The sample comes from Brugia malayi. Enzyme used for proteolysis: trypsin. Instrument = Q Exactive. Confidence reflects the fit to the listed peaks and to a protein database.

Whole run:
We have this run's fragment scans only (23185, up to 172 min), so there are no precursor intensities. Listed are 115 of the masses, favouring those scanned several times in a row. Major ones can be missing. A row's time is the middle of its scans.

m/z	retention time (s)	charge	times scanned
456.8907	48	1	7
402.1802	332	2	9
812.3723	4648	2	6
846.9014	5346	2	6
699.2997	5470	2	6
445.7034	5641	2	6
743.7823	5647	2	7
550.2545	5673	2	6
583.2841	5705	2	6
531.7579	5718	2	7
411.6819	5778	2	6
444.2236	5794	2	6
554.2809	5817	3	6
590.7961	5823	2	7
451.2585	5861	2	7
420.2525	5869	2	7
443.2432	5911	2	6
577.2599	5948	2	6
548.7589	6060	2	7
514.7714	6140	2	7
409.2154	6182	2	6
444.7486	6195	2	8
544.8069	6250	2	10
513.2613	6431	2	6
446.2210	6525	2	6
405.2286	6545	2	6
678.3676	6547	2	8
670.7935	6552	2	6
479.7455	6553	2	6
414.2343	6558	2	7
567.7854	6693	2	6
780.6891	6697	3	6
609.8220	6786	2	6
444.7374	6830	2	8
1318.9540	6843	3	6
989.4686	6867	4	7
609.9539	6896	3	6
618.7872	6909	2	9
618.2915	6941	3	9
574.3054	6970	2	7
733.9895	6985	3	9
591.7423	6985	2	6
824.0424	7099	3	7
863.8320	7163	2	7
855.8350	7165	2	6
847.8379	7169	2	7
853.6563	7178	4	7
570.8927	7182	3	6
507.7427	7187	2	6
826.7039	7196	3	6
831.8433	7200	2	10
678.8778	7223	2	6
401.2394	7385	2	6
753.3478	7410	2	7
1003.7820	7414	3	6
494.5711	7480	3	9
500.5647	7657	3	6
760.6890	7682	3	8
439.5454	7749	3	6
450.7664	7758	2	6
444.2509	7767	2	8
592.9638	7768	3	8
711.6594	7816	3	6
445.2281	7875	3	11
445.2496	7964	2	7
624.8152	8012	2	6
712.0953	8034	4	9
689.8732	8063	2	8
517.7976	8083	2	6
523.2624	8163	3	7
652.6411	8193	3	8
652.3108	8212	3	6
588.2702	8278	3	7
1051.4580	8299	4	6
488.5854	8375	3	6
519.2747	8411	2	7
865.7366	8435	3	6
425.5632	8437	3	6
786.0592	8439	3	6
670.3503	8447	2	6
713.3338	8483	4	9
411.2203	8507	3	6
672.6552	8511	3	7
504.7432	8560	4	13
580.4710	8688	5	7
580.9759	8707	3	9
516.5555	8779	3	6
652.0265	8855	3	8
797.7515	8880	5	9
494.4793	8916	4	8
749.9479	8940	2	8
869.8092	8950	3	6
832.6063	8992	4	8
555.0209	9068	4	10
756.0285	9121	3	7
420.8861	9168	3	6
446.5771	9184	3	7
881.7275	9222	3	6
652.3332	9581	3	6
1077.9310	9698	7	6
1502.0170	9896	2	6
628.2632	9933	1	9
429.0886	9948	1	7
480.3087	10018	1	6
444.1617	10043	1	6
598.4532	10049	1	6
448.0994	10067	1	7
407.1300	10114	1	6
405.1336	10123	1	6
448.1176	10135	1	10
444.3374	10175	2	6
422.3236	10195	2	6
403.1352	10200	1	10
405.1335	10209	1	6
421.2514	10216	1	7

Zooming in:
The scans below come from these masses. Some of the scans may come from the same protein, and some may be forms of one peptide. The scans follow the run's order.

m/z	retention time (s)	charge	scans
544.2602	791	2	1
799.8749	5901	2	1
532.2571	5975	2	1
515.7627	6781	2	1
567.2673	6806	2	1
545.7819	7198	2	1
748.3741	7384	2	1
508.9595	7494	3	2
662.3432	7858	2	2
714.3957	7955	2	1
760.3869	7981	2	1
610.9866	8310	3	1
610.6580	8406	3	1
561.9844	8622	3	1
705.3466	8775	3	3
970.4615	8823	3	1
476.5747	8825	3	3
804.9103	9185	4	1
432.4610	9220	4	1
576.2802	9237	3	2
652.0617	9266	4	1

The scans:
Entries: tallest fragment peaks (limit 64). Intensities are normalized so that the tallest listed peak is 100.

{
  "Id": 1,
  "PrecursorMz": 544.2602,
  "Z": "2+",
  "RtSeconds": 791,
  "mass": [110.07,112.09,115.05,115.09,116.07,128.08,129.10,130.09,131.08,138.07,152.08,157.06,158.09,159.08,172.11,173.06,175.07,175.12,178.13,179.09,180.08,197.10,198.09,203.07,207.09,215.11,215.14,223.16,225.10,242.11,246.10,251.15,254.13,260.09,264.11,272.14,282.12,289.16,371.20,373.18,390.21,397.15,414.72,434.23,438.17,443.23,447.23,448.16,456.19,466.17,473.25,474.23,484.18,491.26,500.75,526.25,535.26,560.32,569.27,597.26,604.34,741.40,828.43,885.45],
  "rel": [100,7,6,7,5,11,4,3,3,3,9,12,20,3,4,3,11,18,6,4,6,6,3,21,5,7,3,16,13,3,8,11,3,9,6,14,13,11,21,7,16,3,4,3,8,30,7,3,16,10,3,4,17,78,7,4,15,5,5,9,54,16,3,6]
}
Putative peptide: SDGSHITTGGR
Conf.: confident
From: Prion-like-, putative (Bma-ketn-1, A0A4E9FQM8)
Peak annotations: 110.07 is imm H, 112.09 is imm R-NH3, 115.05 is int GG, 131.08 is int TG-CO, 158.09 is y1-NH3+, 159.08 is int TG, 173.06 is int DG, 175.07 is a2+, 175.12 is y1+, 197.10 is int SH-CO, 203.07 is b2+, 207.09 is int SH-H2O, 215.11 is y2-NH3+, 215.14 is int IT, 223.16 is int HI-CO, 225.10 is int SH, 251.15 is int HI, 260.09 is b3+, 264.11 is int GSH-H2O, 272.14 is y3-NH3+, 282.12 is int GSH, 289.16 is y3+, 371.20 is y7++, 373.18 is y4-NH3+, 390.21 is y4+, 397.15 is int DGSH, 414.72 is y8++, 434.23 is y9-H2O++, 443.23 is y9++, 456.19 is a5+, 466.17 is b5-H2O+, 473.25 is y5-H2O+, 474.23 is y5-NH3+, 484.18 is b5+, 491.26 is y5+, 500.75 is y10++, 535.26 is prec-H2O++, 569.27 is a6+, 597.26 is b6+, 604.34 is y6+, 741.40 is y7+, 828.43 is y8+, 885.45 is y9+

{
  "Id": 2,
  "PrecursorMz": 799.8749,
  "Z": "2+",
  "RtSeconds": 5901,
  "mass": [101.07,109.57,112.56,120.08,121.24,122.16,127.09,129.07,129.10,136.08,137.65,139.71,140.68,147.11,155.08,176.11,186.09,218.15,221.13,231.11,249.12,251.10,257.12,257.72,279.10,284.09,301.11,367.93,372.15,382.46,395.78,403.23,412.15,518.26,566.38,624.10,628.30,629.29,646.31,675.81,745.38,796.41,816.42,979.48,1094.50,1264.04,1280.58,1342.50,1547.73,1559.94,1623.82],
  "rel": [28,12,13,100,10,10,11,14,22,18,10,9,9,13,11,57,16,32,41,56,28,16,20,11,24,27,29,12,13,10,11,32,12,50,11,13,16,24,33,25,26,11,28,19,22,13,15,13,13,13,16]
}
Putative peptide: FTAGQDYAVQN[+0.9840]GQAK
Conf.: confident
From: Prion-like-, putative (Bma-ketn-1, A0A4E9FQM8)
Peak annotations: 101.07 is imm Q, 120.08 is imm F, 129.07 is int AG, 129.10 is y1-H2O+, 136.08 is imm Y, 147.11 is y1+, 186.09 is int GQ, 218.15 is y2+, 221.13 is a2+, 231.11 is b2-H2O+, 249.12 is b2+, 251.10 is int DY-CO, 257.12 is int AGQ, 279.10 is int DY, 301.11 is int GQD, 372.15 is int AGQD, 403.23 is y4+, 518.26 is y5+, 629.29 is y6-NH3+, 646.31 is y6+, 675.81 is y13++, 745.38 is y7+, 816.42 is y8+, 979.48 is y9+, 1094.50 is y10+

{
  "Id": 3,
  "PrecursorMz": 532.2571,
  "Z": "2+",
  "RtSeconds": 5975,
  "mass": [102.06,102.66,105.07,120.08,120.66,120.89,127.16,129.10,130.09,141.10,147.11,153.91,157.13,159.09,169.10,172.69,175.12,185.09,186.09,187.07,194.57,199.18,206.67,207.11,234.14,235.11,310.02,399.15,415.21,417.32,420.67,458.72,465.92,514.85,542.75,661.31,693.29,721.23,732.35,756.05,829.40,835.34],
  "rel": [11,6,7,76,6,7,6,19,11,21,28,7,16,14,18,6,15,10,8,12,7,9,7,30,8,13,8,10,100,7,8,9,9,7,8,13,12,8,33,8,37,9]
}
Putative peptide: FSPADDANVK
Conf.: confident
From: Prion-like-, putative (Bma-ketn-1, A0A4E9FQM8)
Peak annotations: 120.08 is imm F, 129.10 is y1-H2O+, 130.09 is y1-NH3+, 141.10 is int PA-CO, 147.11 is y1+, 169.10 is int PA, 185.09 is int SP, 186.09 is int AN, 187.07 is int AD, 207.11 is a2+, 235.11 is b2+, 399.15 is int PADD, 415.21 is y8++, 458.72 is y9++, 661.31 is y6+, 732.35 is y7+, 829.40 is y8+

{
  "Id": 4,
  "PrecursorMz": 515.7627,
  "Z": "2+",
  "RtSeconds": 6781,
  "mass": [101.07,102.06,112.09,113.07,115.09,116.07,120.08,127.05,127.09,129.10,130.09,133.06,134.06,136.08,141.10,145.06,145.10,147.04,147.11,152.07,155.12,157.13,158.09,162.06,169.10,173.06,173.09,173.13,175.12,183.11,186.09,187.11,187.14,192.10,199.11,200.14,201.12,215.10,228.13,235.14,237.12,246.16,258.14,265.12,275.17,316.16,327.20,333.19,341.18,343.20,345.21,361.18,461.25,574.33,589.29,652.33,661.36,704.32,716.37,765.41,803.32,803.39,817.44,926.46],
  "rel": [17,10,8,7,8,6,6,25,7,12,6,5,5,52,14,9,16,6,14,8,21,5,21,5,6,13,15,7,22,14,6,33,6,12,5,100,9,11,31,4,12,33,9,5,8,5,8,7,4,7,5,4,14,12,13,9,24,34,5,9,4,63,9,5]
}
Putative peptide: NIVDVEDAR
Conf.: confident
From: Prion-like-, putative (Bma-ketn-1, A0A4E9FQM8)
Peak annotations: 102.06 is imm E, 112.09 is imm R-NH3, 158.09 is y1-NH3+, 175.12 is y1+, 200.14 is a2+, 228.13 is b2+, 246.16 is y2+, 327.20 is b3+, 361.18 is y3+, 589.29 is y5+, 652.33 is b6-H2O+, 704.32 is y6+, 803.39 is y7+

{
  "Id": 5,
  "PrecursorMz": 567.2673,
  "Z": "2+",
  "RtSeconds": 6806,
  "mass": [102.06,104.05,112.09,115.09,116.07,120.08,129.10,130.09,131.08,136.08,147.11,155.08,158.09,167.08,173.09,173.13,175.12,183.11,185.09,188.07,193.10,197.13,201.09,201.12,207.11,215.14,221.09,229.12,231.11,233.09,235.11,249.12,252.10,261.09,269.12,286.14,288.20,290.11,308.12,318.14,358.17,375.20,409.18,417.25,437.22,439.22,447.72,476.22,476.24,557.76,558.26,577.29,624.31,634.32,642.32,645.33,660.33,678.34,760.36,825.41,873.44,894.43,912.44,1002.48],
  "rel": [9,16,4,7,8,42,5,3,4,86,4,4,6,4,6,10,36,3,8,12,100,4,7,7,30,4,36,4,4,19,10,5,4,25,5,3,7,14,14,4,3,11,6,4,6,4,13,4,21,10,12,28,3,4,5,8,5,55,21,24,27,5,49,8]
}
Putative peptide: MEIDNNELR
Conf.: confident
From: Prion-like-, putative (Bma-ketn-1, A0A4E9FQM8)
Peak annotations: 102.06 is imm E, 104.05 is imm M, 112.09 is imm R-NH3, 158.09 is y1-NH3+, 175.12 is y1+, 233.09 is a2+, 261.09 is b2+, 288.20 is y2+, 417.25 is y3+, 437.22 is y7++, 558.26 is prec-H2O++, 645.33 is y5+, 760.36 is y6+, 873.44 is y7+, 1002.48 is y8+
Probably mixed in: GYSFTTTAER/2 at m/z 566.77, with 221.09 is b2+, 308.12 is b3+, 375.20 is y3+, 476.24 is y4+, 577.29 is y5+, 678.34 is y6+, 825.41 is y7+, 912.44 is y8+

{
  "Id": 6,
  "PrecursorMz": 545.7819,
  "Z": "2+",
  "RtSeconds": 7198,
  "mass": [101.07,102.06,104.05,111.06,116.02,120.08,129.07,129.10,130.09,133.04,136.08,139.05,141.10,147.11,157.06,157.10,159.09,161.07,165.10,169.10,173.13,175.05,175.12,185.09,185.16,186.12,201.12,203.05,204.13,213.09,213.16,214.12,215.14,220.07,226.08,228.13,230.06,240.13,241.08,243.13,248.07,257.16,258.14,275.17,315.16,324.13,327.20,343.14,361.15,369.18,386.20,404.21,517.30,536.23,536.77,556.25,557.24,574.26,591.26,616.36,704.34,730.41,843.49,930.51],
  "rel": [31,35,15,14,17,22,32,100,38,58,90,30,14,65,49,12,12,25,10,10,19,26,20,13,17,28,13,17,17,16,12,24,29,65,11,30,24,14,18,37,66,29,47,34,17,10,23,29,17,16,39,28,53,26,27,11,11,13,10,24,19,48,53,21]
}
Putative peptide: C[+57.0215]SLNVLEQK
Conf.: confident
From: Prion-like-, putative (Bma-ketn-1, A0A4E9FQM8)
Peak annotations: 101.07 is imm Q, 102.06 is imm E, 129.10 is y1-H2O+, 130.09 is y1-NH3+, 133.04 is a1+, 147.11 is y1+, 173.13 is int SL-CO, 185.16 is int VL-CO, 186.12 is int NV-CO, 201.12 is int SL, 213.16 is int VL, 214.12 is int NV, 215.14 is int LE-CO, 220.07 is a2+, 228.13 is int LN, 230.06 is b2-H2O+, 243.13 is int LE, 248.07 is b2+, 257.16 is y2-H2O+, 258.14 is y2-NH3+, 275.17 is y2+, 315.16 is int SLN, 327.20 is int LNV, 343.14 is b3-H2O+, 361.15 is b3+, 386.20 is y3-H2O+, 404.21 is y3+, 517.30 is y4+, 536.77 is prec-H2O++, 556.25 is b5-H2O+, 557.24 is b5-NH3+, 574.26 is b5+, 616.36 is y5+, 730.41 is y6+, 843.49 is y7+, 930.51 is y8+

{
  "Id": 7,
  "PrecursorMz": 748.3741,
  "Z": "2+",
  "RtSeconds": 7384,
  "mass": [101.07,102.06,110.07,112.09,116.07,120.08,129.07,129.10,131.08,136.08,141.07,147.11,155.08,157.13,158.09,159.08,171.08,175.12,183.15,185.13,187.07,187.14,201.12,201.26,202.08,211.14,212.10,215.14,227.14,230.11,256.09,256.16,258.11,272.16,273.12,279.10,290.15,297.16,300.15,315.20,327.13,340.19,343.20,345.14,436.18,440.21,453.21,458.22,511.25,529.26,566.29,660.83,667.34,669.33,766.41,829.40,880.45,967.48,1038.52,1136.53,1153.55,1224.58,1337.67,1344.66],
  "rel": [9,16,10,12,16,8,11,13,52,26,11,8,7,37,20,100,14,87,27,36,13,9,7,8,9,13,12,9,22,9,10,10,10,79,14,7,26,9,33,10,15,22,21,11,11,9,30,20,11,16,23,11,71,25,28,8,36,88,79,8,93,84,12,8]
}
Putative peptide: SALADASNVTLYDR
Conf.: confident
From: Prion-like-, putative (Bma-ketn-1, A0A4E9FQM8)
Peak annotations: 112.09 is imm R-NH3, 131.08 is a2+, 136.08 is imm Y, 141.07 is b2-H2O+, 157.13 is int AL-CO, 158.09 is y1-NH3+, 159.08 is b2+, 175.12 is y1+, 185.13 is int AL, 187.07 is int AD, 187.14 is int TL-CO, 201.12 is int VT, 202.08 is int SN, 215.14 is int TL, 256.16 is int ALA, 258.11 is int ADA, 272.16 is b3+, 273.12 is y2-NH3+, 279.10 is int YD, 290.15 is y2+, 300.15 is int LAD, 315.20 is a4+, 343.20 is b4+, 345.14 is int ADAS, 436.18 is y3-NH3+, 440.21 is b5-H2O+, 453.21 is y3+, 458.22 is b5+, 511.25 is b6-H2O+, 529.26 is b6+, 566.29 is y4+, 660.83 is y12-NH3++, 667.34 is y5+, 669.33 is y12++, 766.41 is y6+, 829.40 is b9+, 880.45 is y7+, 967.48 is y8+, 1038.52 is y9+, 1136.53 is y10-NH3+, 1153.55 is y10+, 1224.58 is y11+, 1337.67 is y12+

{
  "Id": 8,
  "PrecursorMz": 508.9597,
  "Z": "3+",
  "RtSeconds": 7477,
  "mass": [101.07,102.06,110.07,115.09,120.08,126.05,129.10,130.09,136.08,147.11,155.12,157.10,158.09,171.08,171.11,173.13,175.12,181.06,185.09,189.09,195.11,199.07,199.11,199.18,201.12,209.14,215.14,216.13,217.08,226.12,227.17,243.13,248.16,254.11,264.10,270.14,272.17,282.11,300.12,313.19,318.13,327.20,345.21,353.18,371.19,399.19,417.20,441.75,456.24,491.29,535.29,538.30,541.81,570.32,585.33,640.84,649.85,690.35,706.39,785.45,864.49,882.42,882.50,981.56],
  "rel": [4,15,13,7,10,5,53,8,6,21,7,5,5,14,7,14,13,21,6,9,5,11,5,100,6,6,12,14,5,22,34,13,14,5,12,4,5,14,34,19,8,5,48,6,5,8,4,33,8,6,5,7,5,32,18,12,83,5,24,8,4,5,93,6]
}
Putative peptide: IIESTVPSKPQPTK
Conf.: confident
From: a variant or close relative of Prion-like-, putative (Bma-ketn-1, A0A4E9FQM8)
Peak annotations: 101.07 is imm Q, 102.06 is imm E, 129.10 is y1-H2O+, 130.09 is y1-NH3+, 147.11 is y1+, 157.10 is int PS-CO, 171.08 is int ST-H2O, 171.11 is int PT-CO, 173.13 is int TV-CO, 185.09 is int PS, 189.09 is int ST, 199.07 is int ES-H2O, 199.11 is int PT, 199.18 is a2+, 201.12 is int TV, 215.14 is int IE-CO, 216.13 is int SK, 217.08 is int ES, 226.12 is int PQ, 227.17 is b2+, 243.13 is int IE, 248.16 is y2+, 300.12 is int EST-H2O, 313.19 is int PSK, 318.13 is int EST, 327.20 is y3-H2O+, 345.21 is y3+, 417.20 is int ESTV, 441.75 is y8++, 456.24 is y4-NH3+, 491.29 is y9++, 538.30 is int PSKPQ, 541.81 is y10++, 570.32 is y5+, 585.33 is y11++, 640.84 is y12-H2O++, 649.85 is y12++, 706.39 is y13++, 785.45 is y7+, 864.49 is y8-H2O+, 882.50 is y8+, 981.56 is y9+

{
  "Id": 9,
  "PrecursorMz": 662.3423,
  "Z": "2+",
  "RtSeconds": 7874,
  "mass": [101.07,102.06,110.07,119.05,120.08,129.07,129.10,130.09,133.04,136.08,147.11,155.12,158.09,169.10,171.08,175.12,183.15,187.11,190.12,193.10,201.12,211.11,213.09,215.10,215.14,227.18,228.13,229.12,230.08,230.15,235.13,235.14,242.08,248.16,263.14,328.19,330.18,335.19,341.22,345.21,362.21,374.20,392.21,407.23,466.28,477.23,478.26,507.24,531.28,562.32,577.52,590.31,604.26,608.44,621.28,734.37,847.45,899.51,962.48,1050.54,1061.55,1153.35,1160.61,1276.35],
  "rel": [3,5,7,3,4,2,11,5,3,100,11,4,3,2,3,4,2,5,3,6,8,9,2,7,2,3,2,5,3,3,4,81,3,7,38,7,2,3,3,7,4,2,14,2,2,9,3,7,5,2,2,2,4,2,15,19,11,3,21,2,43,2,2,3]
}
Putative peptide: YVVDILNDGSTK
Conf.: confident
From: Prion-like-, putative (Bma-ketn-1, A0A4E9FQM8)
Peak annotations: 129.10 is y1-H2O+, 130.09 is y1-NH3+, 136.08 is imm Y, 147.11 is y1+, 187.11 is int VD-CO, 201.12 is int DI-CO, 215.10 is int VD, 227.18 is int IL, 228.13 is int LN, 229.12 is int DI, 230.08 is int ND, 230.15 is y2-H2O+, 235.14 is a2+, 248.16 is y2+, 263.14 is b2+, 328.19 is int VDI, 335.19 is y3+, 341.22 is int ILN, 362.21 is b3+, 374.20 is y4-H2O+, 392.21 is y4+, 477.23 is b4+, 507.24 is y5+, 531.28 is y10++, 562.32 is a5+, 590.31 is b5+, 621.28 is y6+, 734.37 is y7+, 847.45 is y8+, 962.48 is y9+, 1061.55 is y10+, 1160.61 is y11+

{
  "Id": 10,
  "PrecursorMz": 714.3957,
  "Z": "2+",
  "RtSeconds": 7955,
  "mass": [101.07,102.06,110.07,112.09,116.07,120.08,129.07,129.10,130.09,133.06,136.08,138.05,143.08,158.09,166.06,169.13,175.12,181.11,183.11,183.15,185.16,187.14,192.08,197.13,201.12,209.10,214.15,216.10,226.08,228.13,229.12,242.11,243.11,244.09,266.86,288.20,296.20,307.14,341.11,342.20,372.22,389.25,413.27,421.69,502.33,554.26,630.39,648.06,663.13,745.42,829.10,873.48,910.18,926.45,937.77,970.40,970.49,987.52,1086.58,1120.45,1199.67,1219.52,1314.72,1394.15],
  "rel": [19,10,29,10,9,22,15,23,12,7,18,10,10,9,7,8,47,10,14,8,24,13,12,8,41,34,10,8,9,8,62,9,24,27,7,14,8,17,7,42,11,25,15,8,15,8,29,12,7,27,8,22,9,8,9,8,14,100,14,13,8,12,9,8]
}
Putative peptide: LDLVNQDQITLR
Conf.: confident
From: Prion-like-, putative (Bma-ketn-1, A0A4E9FQM8)
Peak annotations: 101.07 is imm Q, 112.09 is imm R-NH3, 158.09 is y1-NH3+, 175.12 is y1+, 201.12 is a2+, 216.10 is int QD-CO, 229.12 is b2+, 243.11 is int NQ, 244.09 is int QD, 288.20 is y2+, 342.20 is b3+, 372.22 is y3-NH3+, 389.25 is y3+, 502.33 is y4+, 630.39 is y5+, 745.42 is y6+, 873.48 is y7+, 926.45 is b8+, 970.49 is y8-NH3+, 987.52 is y8+, 1086.58 is y9+, 1199.67 is y10+

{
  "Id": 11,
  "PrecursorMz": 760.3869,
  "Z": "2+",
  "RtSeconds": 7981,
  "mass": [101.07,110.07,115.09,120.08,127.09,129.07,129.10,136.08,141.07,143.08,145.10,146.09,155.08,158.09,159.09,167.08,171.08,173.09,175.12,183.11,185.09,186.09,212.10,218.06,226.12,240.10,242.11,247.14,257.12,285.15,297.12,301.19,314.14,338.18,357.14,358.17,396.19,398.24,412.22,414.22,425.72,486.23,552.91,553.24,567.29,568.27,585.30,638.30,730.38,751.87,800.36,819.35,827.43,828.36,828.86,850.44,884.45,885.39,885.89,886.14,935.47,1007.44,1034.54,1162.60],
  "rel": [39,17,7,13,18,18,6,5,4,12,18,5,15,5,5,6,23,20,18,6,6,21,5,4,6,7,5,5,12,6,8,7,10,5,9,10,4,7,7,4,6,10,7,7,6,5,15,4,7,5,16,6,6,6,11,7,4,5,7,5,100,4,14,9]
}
Putative peptide: TAGQQVPSLNWYR
Conf.: confident
From: Prion-like-, putative (Bma-ketn-1, A0A4E9FQM8)
Peak annotations: 101.07 is imm Q, 129.07 is int AG, 136.08 is imm Y, 145.10 is a2+, 155.08 is b2-H2O+, 158.09 is y1-NH3+, 159.09 is imm W, 167.08 is int PS-H2O, 173.09 is b2+, 175.12 is y1+, 185.09 is int PS, 186.09 is int GQ, 212.10 is b3-H2O+, 257.12 is int QQ, 314.14 is int GQQ, 338.18 is y2+, 358.17 is b4+, 412.22 is int QVPS, 486.23 is b5+, 567.29 is b6-H2O+, 568.27 is b6-NH3+, 585.30 is b6+, 638.30 is y4+, 751.87 is prec-NH3++, 935.47 is y7+, 1034.54 is y8+, 1162.60 is y9+

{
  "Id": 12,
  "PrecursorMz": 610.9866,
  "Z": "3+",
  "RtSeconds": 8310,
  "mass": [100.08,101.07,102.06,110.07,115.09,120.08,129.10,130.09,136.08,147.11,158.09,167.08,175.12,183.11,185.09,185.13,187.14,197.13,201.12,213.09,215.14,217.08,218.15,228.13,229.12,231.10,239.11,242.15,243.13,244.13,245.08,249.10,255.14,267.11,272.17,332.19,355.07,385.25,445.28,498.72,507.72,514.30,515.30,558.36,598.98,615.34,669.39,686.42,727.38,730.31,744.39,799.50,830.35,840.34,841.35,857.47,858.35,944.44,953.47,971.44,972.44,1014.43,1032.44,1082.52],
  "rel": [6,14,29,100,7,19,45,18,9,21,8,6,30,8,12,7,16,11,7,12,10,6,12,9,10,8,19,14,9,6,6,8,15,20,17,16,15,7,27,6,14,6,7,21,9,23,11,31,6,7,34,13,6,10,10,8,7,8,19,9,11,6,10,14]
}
Putative peptide: IDDKGN[+0.9840]GETTLQILNAK
Conf.: fairly confident
From: Prion-like-, putative (Bma-ketn-1, A0A4E9FQM8)
Peak annotations: 101.07 is imm Q, 102.06 is imm E, 129.10 is y1-H2O+, 130.09 is y1-NH3+, 147.11 is y1+, 201.12 is a2+, 218.15 is y2+, 229.12 is b2+, 332.19 is y3+, 445.28 is y4+, 507.72 is b10-H2O++, 558.36 is y5+, 669.39 is y6-NH3+, 686.42 is y6+, 799.50 is y7+, 830.35 is b8+, 1014.43 is b10-H2O+, 1032.44 is b10+

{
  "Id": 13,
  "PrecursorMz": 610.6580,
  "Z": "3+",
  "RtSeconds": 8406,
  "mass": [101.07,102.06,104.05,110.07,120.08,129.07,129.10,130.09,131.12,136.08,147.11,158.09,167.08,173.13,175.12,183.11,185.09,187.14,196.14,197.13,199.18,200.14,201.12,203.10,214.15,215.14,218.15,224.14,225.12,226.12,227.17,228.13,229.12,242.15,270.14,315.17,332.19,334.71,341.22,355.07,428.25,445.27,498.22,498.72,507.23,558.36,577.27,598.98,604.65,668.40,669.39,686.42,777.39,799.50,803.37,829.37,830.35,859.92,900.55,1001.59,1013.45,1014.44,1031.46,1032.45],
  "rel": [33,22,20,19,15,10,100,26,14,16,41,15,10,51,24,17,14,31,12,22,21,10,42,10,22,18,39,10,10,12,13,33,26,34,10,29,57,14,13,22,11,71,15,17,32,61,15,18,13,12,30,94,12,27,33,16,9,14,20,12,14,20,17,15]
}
Relative to scan 12, this peptide measures about 0.99 Da lighter. The peaks in common include that scan's b2+, y1+, y2+, y3+, y4+, y5+, y6+ and y7+. Shifted by that mass: that scan's b8+ to 829.37, b10+ to 1031.46.
Putative peptide: IDDKGNGETTLQILNAK
Conf.: confident
From: Prion-like-, putative (Bma-ketn-1, A0A4E9FQM8)
Peak annotations: 101.07 is imm Q, 102.06 is imm E, 129.10 is y1-H2O+, 130.09 is y1-NH3+, 147.11 is y1+, 185.09 is int TT-H2O, 187.14 is int TL-CO, 197.13 is int TL-H2O, 199.18 is int IL-CO, 200.14 is y2-H2O+, 201.12 is a2+, 203.10 is int TT, 214.15 is int LQ-CO, 215.14 is int TL, 218.15 is y2+, 227.17 is int IL, 228.13 is int LN, 229.12 is b2+, 242.15 is int LQ, 315.17 is y3-NH3+, 332.19 is y3+, 341.22 is int ILN, 428.25 is y4-NH3+, 445.27 is y4+, 507.23 is b10-H2O++, 558.36 is y5+, 604.65 is prec-H2O+++, 669.39 is y6-NH3+, 686.42 is y6+, 799.50 is y7+, 829.37 is b8+, 900.55 is y8+, 1001.59 is y9+, 1013.45 is b10-H2O+, 1014.44 is b10-NH3+, 1031.46 is b10+

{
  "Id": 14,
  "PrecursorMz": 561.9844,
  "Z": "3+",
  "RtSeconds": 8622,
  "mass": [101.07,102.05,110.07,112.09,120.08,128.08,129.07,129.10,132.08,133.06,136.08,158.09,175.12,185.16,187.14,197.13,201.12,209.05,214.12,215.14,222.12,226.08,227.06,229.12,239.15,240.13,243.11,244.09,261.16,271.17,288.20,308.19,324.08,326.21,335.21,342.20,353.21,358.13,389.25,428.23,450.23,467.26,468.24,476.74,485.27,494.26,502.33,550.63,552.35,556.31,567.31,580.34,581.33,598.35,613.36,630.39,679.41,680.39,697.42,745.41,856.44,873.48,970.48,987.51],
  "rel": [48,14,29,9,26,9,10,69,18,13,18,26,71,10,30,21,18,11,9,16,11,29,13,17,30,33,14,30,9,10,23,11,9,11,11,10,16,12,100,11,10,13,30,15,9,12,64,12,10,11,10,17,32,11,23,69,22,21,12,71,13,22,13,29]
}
Relative to scan 10, the neutral mass is about 256.15 Da heavier. Recurring here: that scan's y1+, y2+, y3+, y4+, y5+, y6+, y7+ and y8+. Moved by the same mass: that scan's b2+ to 485.27 (b4+ here), b3+ to 598.35 (b5+ here).
Putative peptide: QKLDLVNQDQITLR
Conf.: confident
From: Prion-like-, putative (Bma-ketn-1, A0A4E9FQM8)
Peak annotations: 101.07 is a1+, 112.09 is imm R-NH3, 120.08 is b2-H2O++, 158.09 is y1-NH3+, 175.12 is y1+, 187.14 is int IT-CO, 197.13 is int IT-H2O, 201.12 is int LD-CO, 214.12 is int VN, 215.14 is int IT, 229.12 is int LD, 239.15 is b2-H2O+, 240.13 is b2-NH3+, 243.11 is int NQ, 244.09 is int QD, 271.17 is y2-NH3+, 288.20 is y2+, 342.20 is int LDL, 353.21 is b3-NH3+, 358.13 is int NQD, 389.25 is y3+, 428.23 is y7-H2O++, 467.26 is b4-H2O+, 468.24 is b4-NH3+, 485.27 is b4+, 494.26 is y8++, 502.33 is y4+, 556.31 is prec-NH3+++, 580.34 is b5-H2O+, 581.33 is b5-NH3+, 598.35 is b5+, 613.36 is y5-NH3+, 630.39 is y5+, 679.41 is b6-H2O+, 680.39 is b6-NH3+, 697.42 is b6+, 745.41 is y6+, 856.44 is y7-NH3+, 873.48 is y7+, 970.48 is y8-NH3+, 987.51 is y8+

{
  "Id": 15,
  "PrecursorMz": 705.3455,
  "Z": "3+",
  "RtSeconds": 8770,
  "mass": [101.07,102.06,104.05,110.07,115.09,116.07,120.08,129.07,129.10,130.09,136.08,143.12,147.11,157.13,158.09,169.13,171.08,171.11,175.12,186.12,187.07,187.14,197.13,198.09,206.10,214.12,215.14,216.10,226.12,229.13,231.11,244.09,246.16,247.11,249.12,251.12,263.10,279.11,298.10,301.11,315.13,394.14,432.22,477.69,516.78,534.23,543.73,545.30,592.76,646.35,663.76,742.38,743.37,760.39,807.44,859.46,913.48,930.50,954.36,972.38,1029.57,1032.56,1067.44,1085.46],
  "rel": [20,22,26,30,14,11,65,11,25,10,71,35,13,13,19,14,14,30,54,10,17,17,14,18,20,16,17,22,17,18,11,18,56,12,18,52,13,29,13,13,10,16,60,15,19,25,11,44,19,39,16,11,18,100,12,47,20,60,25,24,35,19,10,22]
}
Putative peptide: MFDQGEYTIVAVNTLGEAR
Conf.: confident
From: Prion-like-, putative (Bma-ketn-1, A0A4E9FQM8)
Peak annotations: 101.07 is imm Q, 102.06 is imm E, 104.05 is imm M, 120.08 is imm F, 136.08 is imm Y, 143.12 is int VA-CO, 158.09 is y1-NH3+, 171.11 is int VA, 175.12 is y1+, 186.12 is int VN-CO, 187.07 is int GE, 187.14 is int TI-CO, 197.13 is int TI-H2O, 198.09 is int NT-H2O, 214.12 is int VN, 215.14 is int TI, 216.10 is int NT, 229.13 is y2-NH3+, 244.09 is int DQ, 246.16 is y2+, 251.12 is a2+, 263.10 is int FD, 279.11 is b2+, 301.11 is int DQG, 315.13 is int QGE, 394.14 is b3+, 432.22 is y4+, 545.30 is y5+, 646.35 is y6+, 742.38 is y7-H2O+, 743.37 is y7-NH3+, 760.39 is y7+, 859.46 is y8+, 913.48 is y9-NH3+, 930.50 is y9+, 954.36 is b8-H2O+, 972.38 is b8+, 1029.57 is y10+, 1085.46 is b9+

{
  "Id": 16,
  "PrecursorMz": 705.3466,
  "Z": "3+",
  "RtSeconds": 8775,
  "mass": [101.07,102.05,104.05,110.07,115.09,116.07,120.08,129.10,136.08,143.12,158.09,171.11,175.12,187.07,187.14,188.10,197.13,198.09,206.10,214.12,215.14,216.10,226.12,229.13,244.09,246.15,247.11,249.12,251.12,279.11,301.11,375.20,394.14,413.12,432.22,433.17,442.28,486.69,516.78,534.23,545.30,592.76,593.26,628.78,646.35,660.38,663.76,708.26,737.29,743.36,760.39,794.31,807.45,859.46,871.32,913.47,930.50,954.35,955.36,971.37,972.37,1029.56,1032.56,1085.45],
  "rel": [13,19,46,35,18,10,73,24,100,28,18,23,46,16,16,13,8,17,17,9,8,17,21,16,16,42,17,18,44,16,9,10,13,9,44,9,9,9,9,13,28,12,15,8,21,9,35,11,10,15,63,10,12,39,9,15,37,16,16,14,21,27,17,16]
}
Same precursor as scan 15 and at about the same time. The peaks in common include that scan's y2+, y4+, y5+, y6+, y7+, y8+, y9+ and y10+.
Putative peptide: MFDQGEYTIVAVNTLGEAR
Conf.: confident
From: Prion-like-, putative (Bma-ketn-1, A0A4E9FQM8)
Peak annotations: 101.07 is imm Q, 102.05 is imm E, 104.05 is imm M, 120.08 is imm F, 136.08 is imm Y, 143.12 is int VA-CO, 158.09 is y1-NH3+, 171.11 is int VA, 175.12 is y1+, 187.07 is int GE, 187.14 is int TI-CO, 188.10 is y3++, 197.13 is int TI-H2O, 198.09 is int NT-H2O, 214.12 is int VN, 215.14 is int TI, 216.10 is int NT, 229.13 is y2-NH3+, 244.09 is int DQ, 246.15 is y2+, 251.12 is a2+, 279.11 is b2+, 301.11 is int DQG, 375.20 is y3+, 394.14 is b3+, 432.22 is y4+, 545.30 is y5+, 646.35 is y6+, 708.26 is b6+, 743.36 is y7-NH3+, 760.39 is y7+, 859.46 is y8+, 871.32 is b7+, 913.47 is y9-NH3+, 930.50 is y9+, 954.35 is b8-H2O+, 955.36 is b8-H2O+ isotope, 972.37 is b8+, 1029.56 is y10+, 1085.45 is b9+

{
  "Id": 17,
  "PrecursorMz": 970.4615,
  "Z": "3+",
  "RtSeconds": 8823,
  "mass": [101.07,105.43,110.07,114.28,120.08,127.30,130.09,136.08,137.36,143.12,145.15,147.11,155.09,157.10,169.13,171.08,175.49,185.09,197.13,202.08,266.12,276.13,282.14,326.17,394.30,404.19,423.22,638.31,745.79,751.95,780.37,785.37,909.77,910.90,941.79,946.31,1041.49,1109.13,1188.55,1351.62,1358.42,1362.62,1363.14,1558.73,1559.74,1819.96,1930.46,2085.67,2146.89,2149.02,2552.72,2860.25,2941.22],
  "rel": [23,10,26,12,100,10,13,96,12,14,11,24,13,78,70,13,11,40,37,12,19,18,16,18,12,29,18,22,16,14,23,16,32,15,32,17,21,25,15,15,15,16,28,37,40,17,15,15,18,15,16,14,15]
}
Putative peptide: SPPVEQFQQFYPVESNYEQSHQLK
Conf.: fairly confident
From: Prion-like-, putative (Bma-ketn-1, A0A4E9FQM8)
Peak annotations: 101.07 is imm Q, 110.07 is imm H, 120.08 is imm F, 130.09 is y1-NH3+, 136.08 is imm Y, 147.11 is y1+, 157.10 is a2+, 169.13 is int PV-CO, 185.09 is b2+, 197.13 is int PV, 202.08 is int SN, 266.12 is int HQ, 276.13 is int QF, 282.14 is b3+, 326.17 is int PVE, 404.19 is int QFQ, 423.22 is int PPVE, 638.31 is b6+, 785.37 is b7+, 1041.49 is b9+, 1188.55 is b10+, 1351.62 is b11+, 1362.62 is y11+, 1363.14 is y22++, 1558.73 is y13+, 1559.74 is y13+ isotope

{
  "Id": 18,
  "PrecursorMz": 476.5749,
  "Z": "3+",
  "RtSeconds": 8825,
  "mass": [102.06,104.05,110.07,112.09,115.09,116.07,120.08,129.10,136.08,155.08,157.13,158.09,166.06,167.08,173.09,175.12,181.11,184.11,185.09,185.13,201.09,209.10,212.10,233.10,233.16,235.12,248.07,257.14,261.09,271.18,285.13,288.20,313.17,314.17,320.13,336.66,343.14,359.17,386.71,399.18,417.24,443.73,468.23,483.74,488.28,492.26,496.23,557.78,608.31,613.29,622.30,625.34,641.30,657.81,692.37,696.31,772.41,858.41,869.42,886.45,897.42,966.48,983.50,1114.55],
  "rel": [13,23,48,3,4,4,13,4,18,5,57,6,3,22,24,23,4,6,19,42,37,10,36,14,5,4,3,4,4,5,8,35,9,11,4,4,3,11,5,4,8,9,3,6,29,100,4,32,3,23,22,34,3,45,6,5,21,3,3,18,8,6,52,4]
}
Putative peptide: IAEMPNFHAELR
Conf.: confident
From: Prion-like-, putative (Bma-ketn-1, A0A4E9FQM8)
Peak annotations: 102.06 is imm E, 104.05 is imm M, 110.07 is imm H, 112.09 is imm R-NH3, 120.08 is imm F, 157.13 is a2+, 158.09 is y1-NH3+, 173.09 is int AE-CO, 175.12 is y1+, 181.11 is int HA-CO, 184.11 is int PN-CO, 185.13 is b2+, 201.09 is int AE, 209.10 is int HA, 212.10 is int PN, 233.10 is int EM-CO, 257.14 is int FH-CO, 261.09 is int EM, 271.18 is y2-NH3+, 285.13 is int FH, 288.20 is y2+, 313.17 is y5++, 314.17 is b3+, 343.14 is int MPN, 359.17 is int PNF, 386.71 is y6++, 399.18 is int NFH, 417.24 is y3+, 443.73 is y7++, 483.74 is y8-NH3++, 488.28 is y4+, 492.26 is y8++, 496.23 is int PNFH, 557.78 is y9++, 608.31 is y5-NH3+, 613.29 is y10-H2O++, 622.30 is y10++, 625.34 is y5+, 657.81 is y11++, 696.31 is int PNFHAE, 772.41 is y6+, 869.42 is y7-NH3+, 886.45 is y7+, 966.48 is y8-NH3+, 983.50 is y8+, 1114.55 is y9+

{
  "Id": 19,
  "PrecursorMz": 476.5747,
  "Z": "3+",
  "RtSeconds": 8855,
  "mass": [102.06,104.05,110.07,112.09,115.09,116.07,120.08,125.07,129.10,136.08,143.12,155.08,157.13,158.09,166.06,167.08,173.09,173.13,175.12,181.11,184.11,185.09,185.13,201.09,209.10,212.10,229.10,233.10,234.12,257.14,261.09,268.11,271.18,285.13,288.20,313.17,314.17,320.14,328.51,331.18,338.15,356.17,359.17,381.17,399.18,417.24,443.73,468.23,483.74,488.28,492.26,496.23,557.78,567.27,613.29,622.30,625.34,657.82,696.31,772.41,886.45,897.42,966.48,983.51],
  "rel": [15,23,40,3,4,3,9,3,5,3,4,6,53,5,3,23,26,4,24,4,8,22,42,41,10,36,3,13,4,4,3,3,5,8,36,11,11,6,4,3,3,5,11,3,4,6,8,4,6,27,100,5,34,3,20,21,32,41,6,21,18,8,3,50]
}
The same precursor as scan 18. The peaks in common include that scan's y6+, y7+, y7++, y8+, y8++, y9++, y10++ and y11++.
Putative peptide: IAEMPNFHAELR
Conf.: confident
From: Prion-like-, putative (Bma-ketn-1, A0A4E9FQM8)
Peak annotations: 102.06 is imm E, 104.05 is imm M, 110.07 is imm H, 112.09 is imm R-NH3, 120.08 is imm F, 157.13 is a2+, 158.09 is y1-NH3+, 173.09 is int AE-CO, 175.12 is y1+, 181.11 is int HA-CO, 184.11 is int PN-CO, 185.13 is b2+, 201.09 is int AE, 209.10 is int HA, 212.10 is int PN, 229.10 is int MP, 233.10 is int EM-CO, 257.14 is int FH-CO, 261.09 is int EM, 271.18 is y2-NH3+, 285.13 is int FH, 288.20 is y2+, 313.17 is y5++, 314.17 is b3+, 320.14 is int HAE-H2O, 338.15 is int HAE, 356.17 is int FHA, 359.17 is int PNF, 399.18 is int NFH, 417.24 is y3+, 443.73 is y7++, 483.74 is y8-NH3++, 488.28 is y4+, 492.26 is y8++, 496.23 is int PNFH, 557.78 is y9++, 567.27 is int PNFHA, 613.29 is y10-H2O++, 622.30 is y10++, 625.34 is y5+, 657.82 is y11++, 696.31 is int PNFHAE, 772.41 is y6+, 886.45 is y7+, 966.48 is y8-NH3+, 983.51 is y8+

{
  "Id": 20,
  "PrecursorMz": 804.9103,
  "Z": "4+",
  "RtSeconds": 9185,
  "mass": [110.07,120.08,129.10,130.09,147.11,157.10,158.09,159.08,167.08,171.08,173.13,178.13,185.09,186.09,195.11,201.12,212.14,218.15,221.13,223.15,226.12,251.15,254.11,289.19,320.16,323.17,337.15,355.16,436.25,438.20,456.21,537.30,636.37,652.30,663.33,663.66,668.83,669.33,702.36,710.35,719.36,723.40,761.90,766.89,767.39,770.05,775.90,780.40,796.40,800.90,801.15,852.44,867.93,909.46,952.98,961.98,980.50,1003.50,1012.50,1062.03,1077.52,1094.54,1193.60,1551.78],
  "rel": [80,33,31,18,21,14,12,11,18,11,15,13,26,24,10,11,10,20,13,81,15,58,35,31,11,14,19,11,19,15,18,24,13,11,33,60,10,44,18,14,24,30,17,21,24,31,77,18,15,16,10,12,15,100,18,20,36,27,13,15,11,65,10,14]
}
Putative peptide: HIGQSEKPPQFSTIPSSTTVNAGESVTFAAK
Conf.: confident
From: Prion-like-, putative (Bma-ketn-1, A0A4E9FQM8)
Peak annotations: 110.07 is imm H, 120.08 is imm F, 129.10 is y1-H2O+, 130.09 is y1-NH3+, 147.11 is y1+, 157.10 is int PS-CO, 158.09 is int GQ-CO, 167.08 is int PS-H2O, 185.09 is int PS, 186.09 is int GQ, 195.11 is int PP, 201.12 is y2-NH3+, 218.15 is y2+, 223.15 is a2+, 226.12 is int PQ, 251.15 is b2+, 289.19 is y3+, 320.16 is int TFA, 323.17 is int PPQ, 436.25 is y4+, 537.30 is y5+, 636.37 is y6+, 652.30 is b6+, 668.83 is b12++, 710.35 is b13-H2O++, 719.36 is b13++, 723.40 is y7+, 766.89 is b14-H2O++, 767.39 is b14-H2O++ isotope, 770.05 is b22+++, 775.90 is b14++, 780.40 is b7+, 852.44 is y8+, 867.93 is b16++, 909.46 is y9+, 952.98 is b18-H2O++, 961.98 is b18++, 980.50 is y10+, 1003.50 is b19-H2O++, 1012.50 is b19++, 1062.03 is b20++, 1077.52 is y11-NH3+, 1094.54 is y11+, 1193.60 is y12+

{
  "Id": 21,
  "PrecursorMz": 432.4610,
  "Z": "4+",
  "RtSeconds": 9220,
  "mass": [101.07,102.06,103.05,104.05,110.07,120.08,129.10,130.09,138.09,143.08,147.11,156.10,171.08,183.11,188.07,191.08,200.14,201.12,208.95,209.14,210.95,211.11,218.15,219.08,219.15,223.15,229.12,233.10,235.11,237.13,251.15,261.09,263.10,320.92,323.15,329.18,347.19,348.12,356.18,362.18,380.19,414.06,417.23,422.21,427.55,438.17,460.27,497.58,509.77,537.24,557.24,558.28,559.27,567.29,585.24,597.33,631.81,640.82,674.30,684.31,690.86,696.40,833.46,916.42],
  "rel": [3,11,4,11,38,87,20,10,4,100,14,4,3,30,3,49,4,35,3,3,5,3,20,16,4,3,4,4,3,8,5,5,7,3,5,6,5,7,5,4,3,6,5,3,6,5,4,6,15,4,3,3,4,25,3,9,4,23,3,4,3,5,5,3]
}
Putative peptide: SMEVFDGQHVHLEAK
Conf.: confident
From: Prion-like-, putative (Bma-ketn-1, A0A4E9FQM8)
Peak annotations: 101.07 is imm Q, 102.06 is imm E, 104.05 is imm M, 110.07 is imm H, 120.08 is imm F, 129.10 is y1-H2O+, 130.09 is y1-NH3+, 147.11 is y1+, 191.08 is a2+, 200.14 is y2-H2O+, 201.12 is y2-NH3+, 209.14 is int HV-CO, 211.11 is int EV-H2O, 218.15 is y2+, 219.08 is b2+, 223.15 is int HL-CO, 229.12 is int EV, 233.10 is int ME-CO, 235.11 is int FD-CO, 237.13 is int HV, 251.15 is int HL, 261.09 is int ME, 263.10 is int FD, 323.15 is int GQH, 329.18 is y3-H2O+, 347.19 is y3+, 348.12 is b3+, 362.18 is int HLE-H2O, 380.19 is int HLE, 417.23 is y7++, 422.21 is int GQHV, 427.55 is y11+++, 438.17 is int DGQH, 460.27 is y4+, 509.77 is y9++, 558.28 is y10-H2O++, 567.29 is y10++, 597.33 is y5+, 631.81 is y11-H2O++, 640.82 is y11++, 696.40 is y6+, 833.46 is y7+

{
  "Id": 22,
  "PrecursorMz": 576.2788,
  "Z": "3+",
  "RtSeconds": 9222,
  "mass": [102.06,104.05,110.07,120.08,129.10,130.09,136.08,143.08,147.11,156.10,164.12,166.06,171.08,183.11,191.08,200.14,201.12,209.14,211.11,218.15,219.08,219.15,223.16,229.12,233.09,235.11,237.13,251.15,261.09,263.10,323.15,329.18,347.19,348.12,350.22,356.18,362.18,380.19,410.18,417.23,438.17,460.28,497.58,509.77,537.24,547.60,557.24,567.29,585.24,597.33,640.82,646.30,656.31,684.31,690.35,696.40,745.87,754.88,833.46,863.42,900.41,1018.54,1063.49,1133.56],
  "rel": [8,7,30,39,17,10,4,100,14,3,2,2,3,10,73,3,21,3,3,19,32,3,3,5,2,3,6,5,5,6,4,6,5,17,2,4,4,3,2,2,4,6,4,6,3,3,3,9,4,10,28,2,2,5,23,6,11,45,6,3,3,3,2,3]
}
Same neutral mass as scan 21, in a different charge state and at about the same time. The peaks in common include scan 21's y4+, y5+, y6+, y7+, y7++, y9++, y10++ and y11++.
Putative peptide: SMEVFDGQHVHLEAK
Conf.: confident
From: Prion-like-, putative (Bma-ketn-1, A0A4E9FQM8)
Peak annotations: 102.06 is imm E, 104.05 is imm M, 110.07 is imm H, 120.08 is imm F, 129.10 is y1-H2O+, 130.09 is y1-NH3+, 147.11 is y1+, 191.08 is a2+, 200.14 is y2-H2O+, 201.12 is y2-NH3+, 209.14 is int HV-CO, 211.11 is int EV-H2O, 218.15 is y2+, 219.08 is b2+, 223.16 is int HL-CO, 229.12 is int EV, 233.09 is int ME-CO, 235.11 is int FD-CO, 237.13 is int HV, 251.15 is int HL, 261.09 is int ME, 263.10 is int FD, 323.15 is int GQH, 329.18 is y3-H2O+, 347.19 is y3+, 348.12 is b3+, 350.22 is int VHL, 362.18 is int HLE-H2O, 380.19 is int HLE, 417.23 is y7++, 438.17 is int DGQH, 460.28 is y4+, 509.77 is y9++, 567.29 is y10++, 597.33 is y5+, 640.82 is y11++, 690.35 is y12++, 696.40 is y6+, 745.87 is y13-H2O++, 754.88 is y13++, 833.46 is y7+, 1018.54 is y9+, 1133.56 is y10+

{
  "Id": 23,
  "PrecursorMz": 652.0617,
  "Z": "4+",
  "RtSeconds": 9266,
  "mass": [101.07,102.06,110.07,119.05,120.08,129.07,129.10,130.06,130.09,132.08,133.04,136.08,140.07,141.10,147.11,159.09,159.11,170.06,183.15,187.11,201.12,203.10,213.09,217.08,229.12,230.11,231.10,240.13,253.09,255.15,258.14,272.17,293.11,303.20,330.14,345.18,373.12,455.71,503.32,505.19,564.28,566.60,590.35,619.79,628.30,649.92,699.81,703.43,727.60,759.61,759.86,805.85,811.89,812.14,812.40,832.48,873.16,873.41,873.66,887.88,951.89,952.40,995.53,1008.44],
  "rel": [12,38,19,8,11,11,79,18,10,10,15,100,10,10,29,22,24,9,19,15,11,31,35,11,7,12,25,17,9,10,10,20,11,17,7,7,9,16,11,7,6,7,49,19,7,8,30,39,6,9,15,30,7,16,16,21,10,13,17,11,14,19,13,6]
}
Putative peptide: WLKDDHDVTQC[+57.0215]PDYEISSIGVK
Conf.: fairly confident
From: Prion-like-, putative (Bma-ketn-1, A0A4E9FQM8)
Peak annotations: 101.07 is imm Q, 102.06 is imm E, 110.07 is imm H, 129.10 is y1-H2O+, 130.09 is y1-NH3+, 133.04 is imm C(cam), 136.08 is imm Y, 147.11 is y1+, 159.09 is imm W, 201.12 is int VT, 213.09 is int PD, 230.11 is int TQ, 240.13 is int SIG-H2O, 253.09 is int DH, 258.14 is int SIG, 272.17 is a2+, 293.11 is int YE, 303.20 is y3+, 345.18 is int SSIG, 373.12 is int C[+57.0215]PD, 455.71 is b7++, 503.32 is y5+, 505.19 is int PDYE, 590.35 is y6+, 619.79 is b10++, 699.81 is b11++, 703.43 is y7+, 805.85 is b13++, 832.48 is y8+, 951.89 is b15++, 952.40 is b15++ isotope, 995.53 is y9+, 1008.44 is b16++

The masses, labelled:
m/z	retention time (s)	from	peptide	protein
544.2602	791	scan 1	SDGSHITTGGR	Bma-ketn-1
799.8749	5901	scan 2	FTAGQDYAVQN[+0.9840]GQAK	Bma-ketn-1
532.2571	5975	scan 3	FSPADDANVK	Bma-ketn-1
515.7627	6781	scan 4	NIVDVEDAR	Bma-ketn-1
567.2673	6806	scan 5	MEIDNNELR	Bma-ketn-1
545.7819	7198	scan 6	C[+57.0215]SLNVLEQK	Bma-ketn-1
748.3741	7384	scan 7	SALADASNVTLYDR	Bma-ketn-1
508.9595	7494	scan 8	IIESTVPSKPQPTK	a variant or close relative of Bma-ketn-1
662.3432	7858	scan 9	YVVDILNDGSTK	Bma-ketn-1
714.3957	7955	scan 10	LDLVNQDQITLR	Bma-ketn-1
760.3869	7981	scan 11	TAGQQVPSLNWYR	Bma-ketn-1
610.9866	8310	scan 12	IDDKGN[+0.9840]GETTLQILNAK	Bma-ketn-1
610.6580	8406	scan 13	IDDKGNGETTLQILNAK	Bma-ketn-1
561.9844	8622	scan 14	QKLDLVNQDQITLR	Bma-ketn-1
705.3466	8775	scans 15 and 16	MFDQGEYTIVAVNTLGEAR	Bma-ketn-1
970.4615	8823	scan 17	SPPVEQFQQFYPVESNYEQSHQLK	Bma-ketn-1
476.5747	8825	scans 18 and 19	IAEMPNFHAELR	Bma-ketn-1
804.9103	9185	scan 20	HIGQSEKPPQFSTIPSSTTVNAGESVTFAAK	Bma-ketn-1
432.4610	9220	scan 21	SMEVFDGQHVHLEAK	Bma-ketn-1
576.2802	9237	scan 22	SMEVFDGQHVHLEAK	Bma-ketn-1
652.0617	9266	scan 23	WLKDDHDVTQC[+57.0215]PDYEISSIGVK	Bma-ketn-1

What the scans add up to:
- Scans 1, 2, 3, 4, 5, 6, 7, 8, 9, 10, 11, 12, 13, 14, 15, 16, 17, 18, 19, 20, 21, 22 and 23: 19 peptides of Prion-like-, putative (Bma-ketn-1, A0A4E9FQM8) or of its close relatives.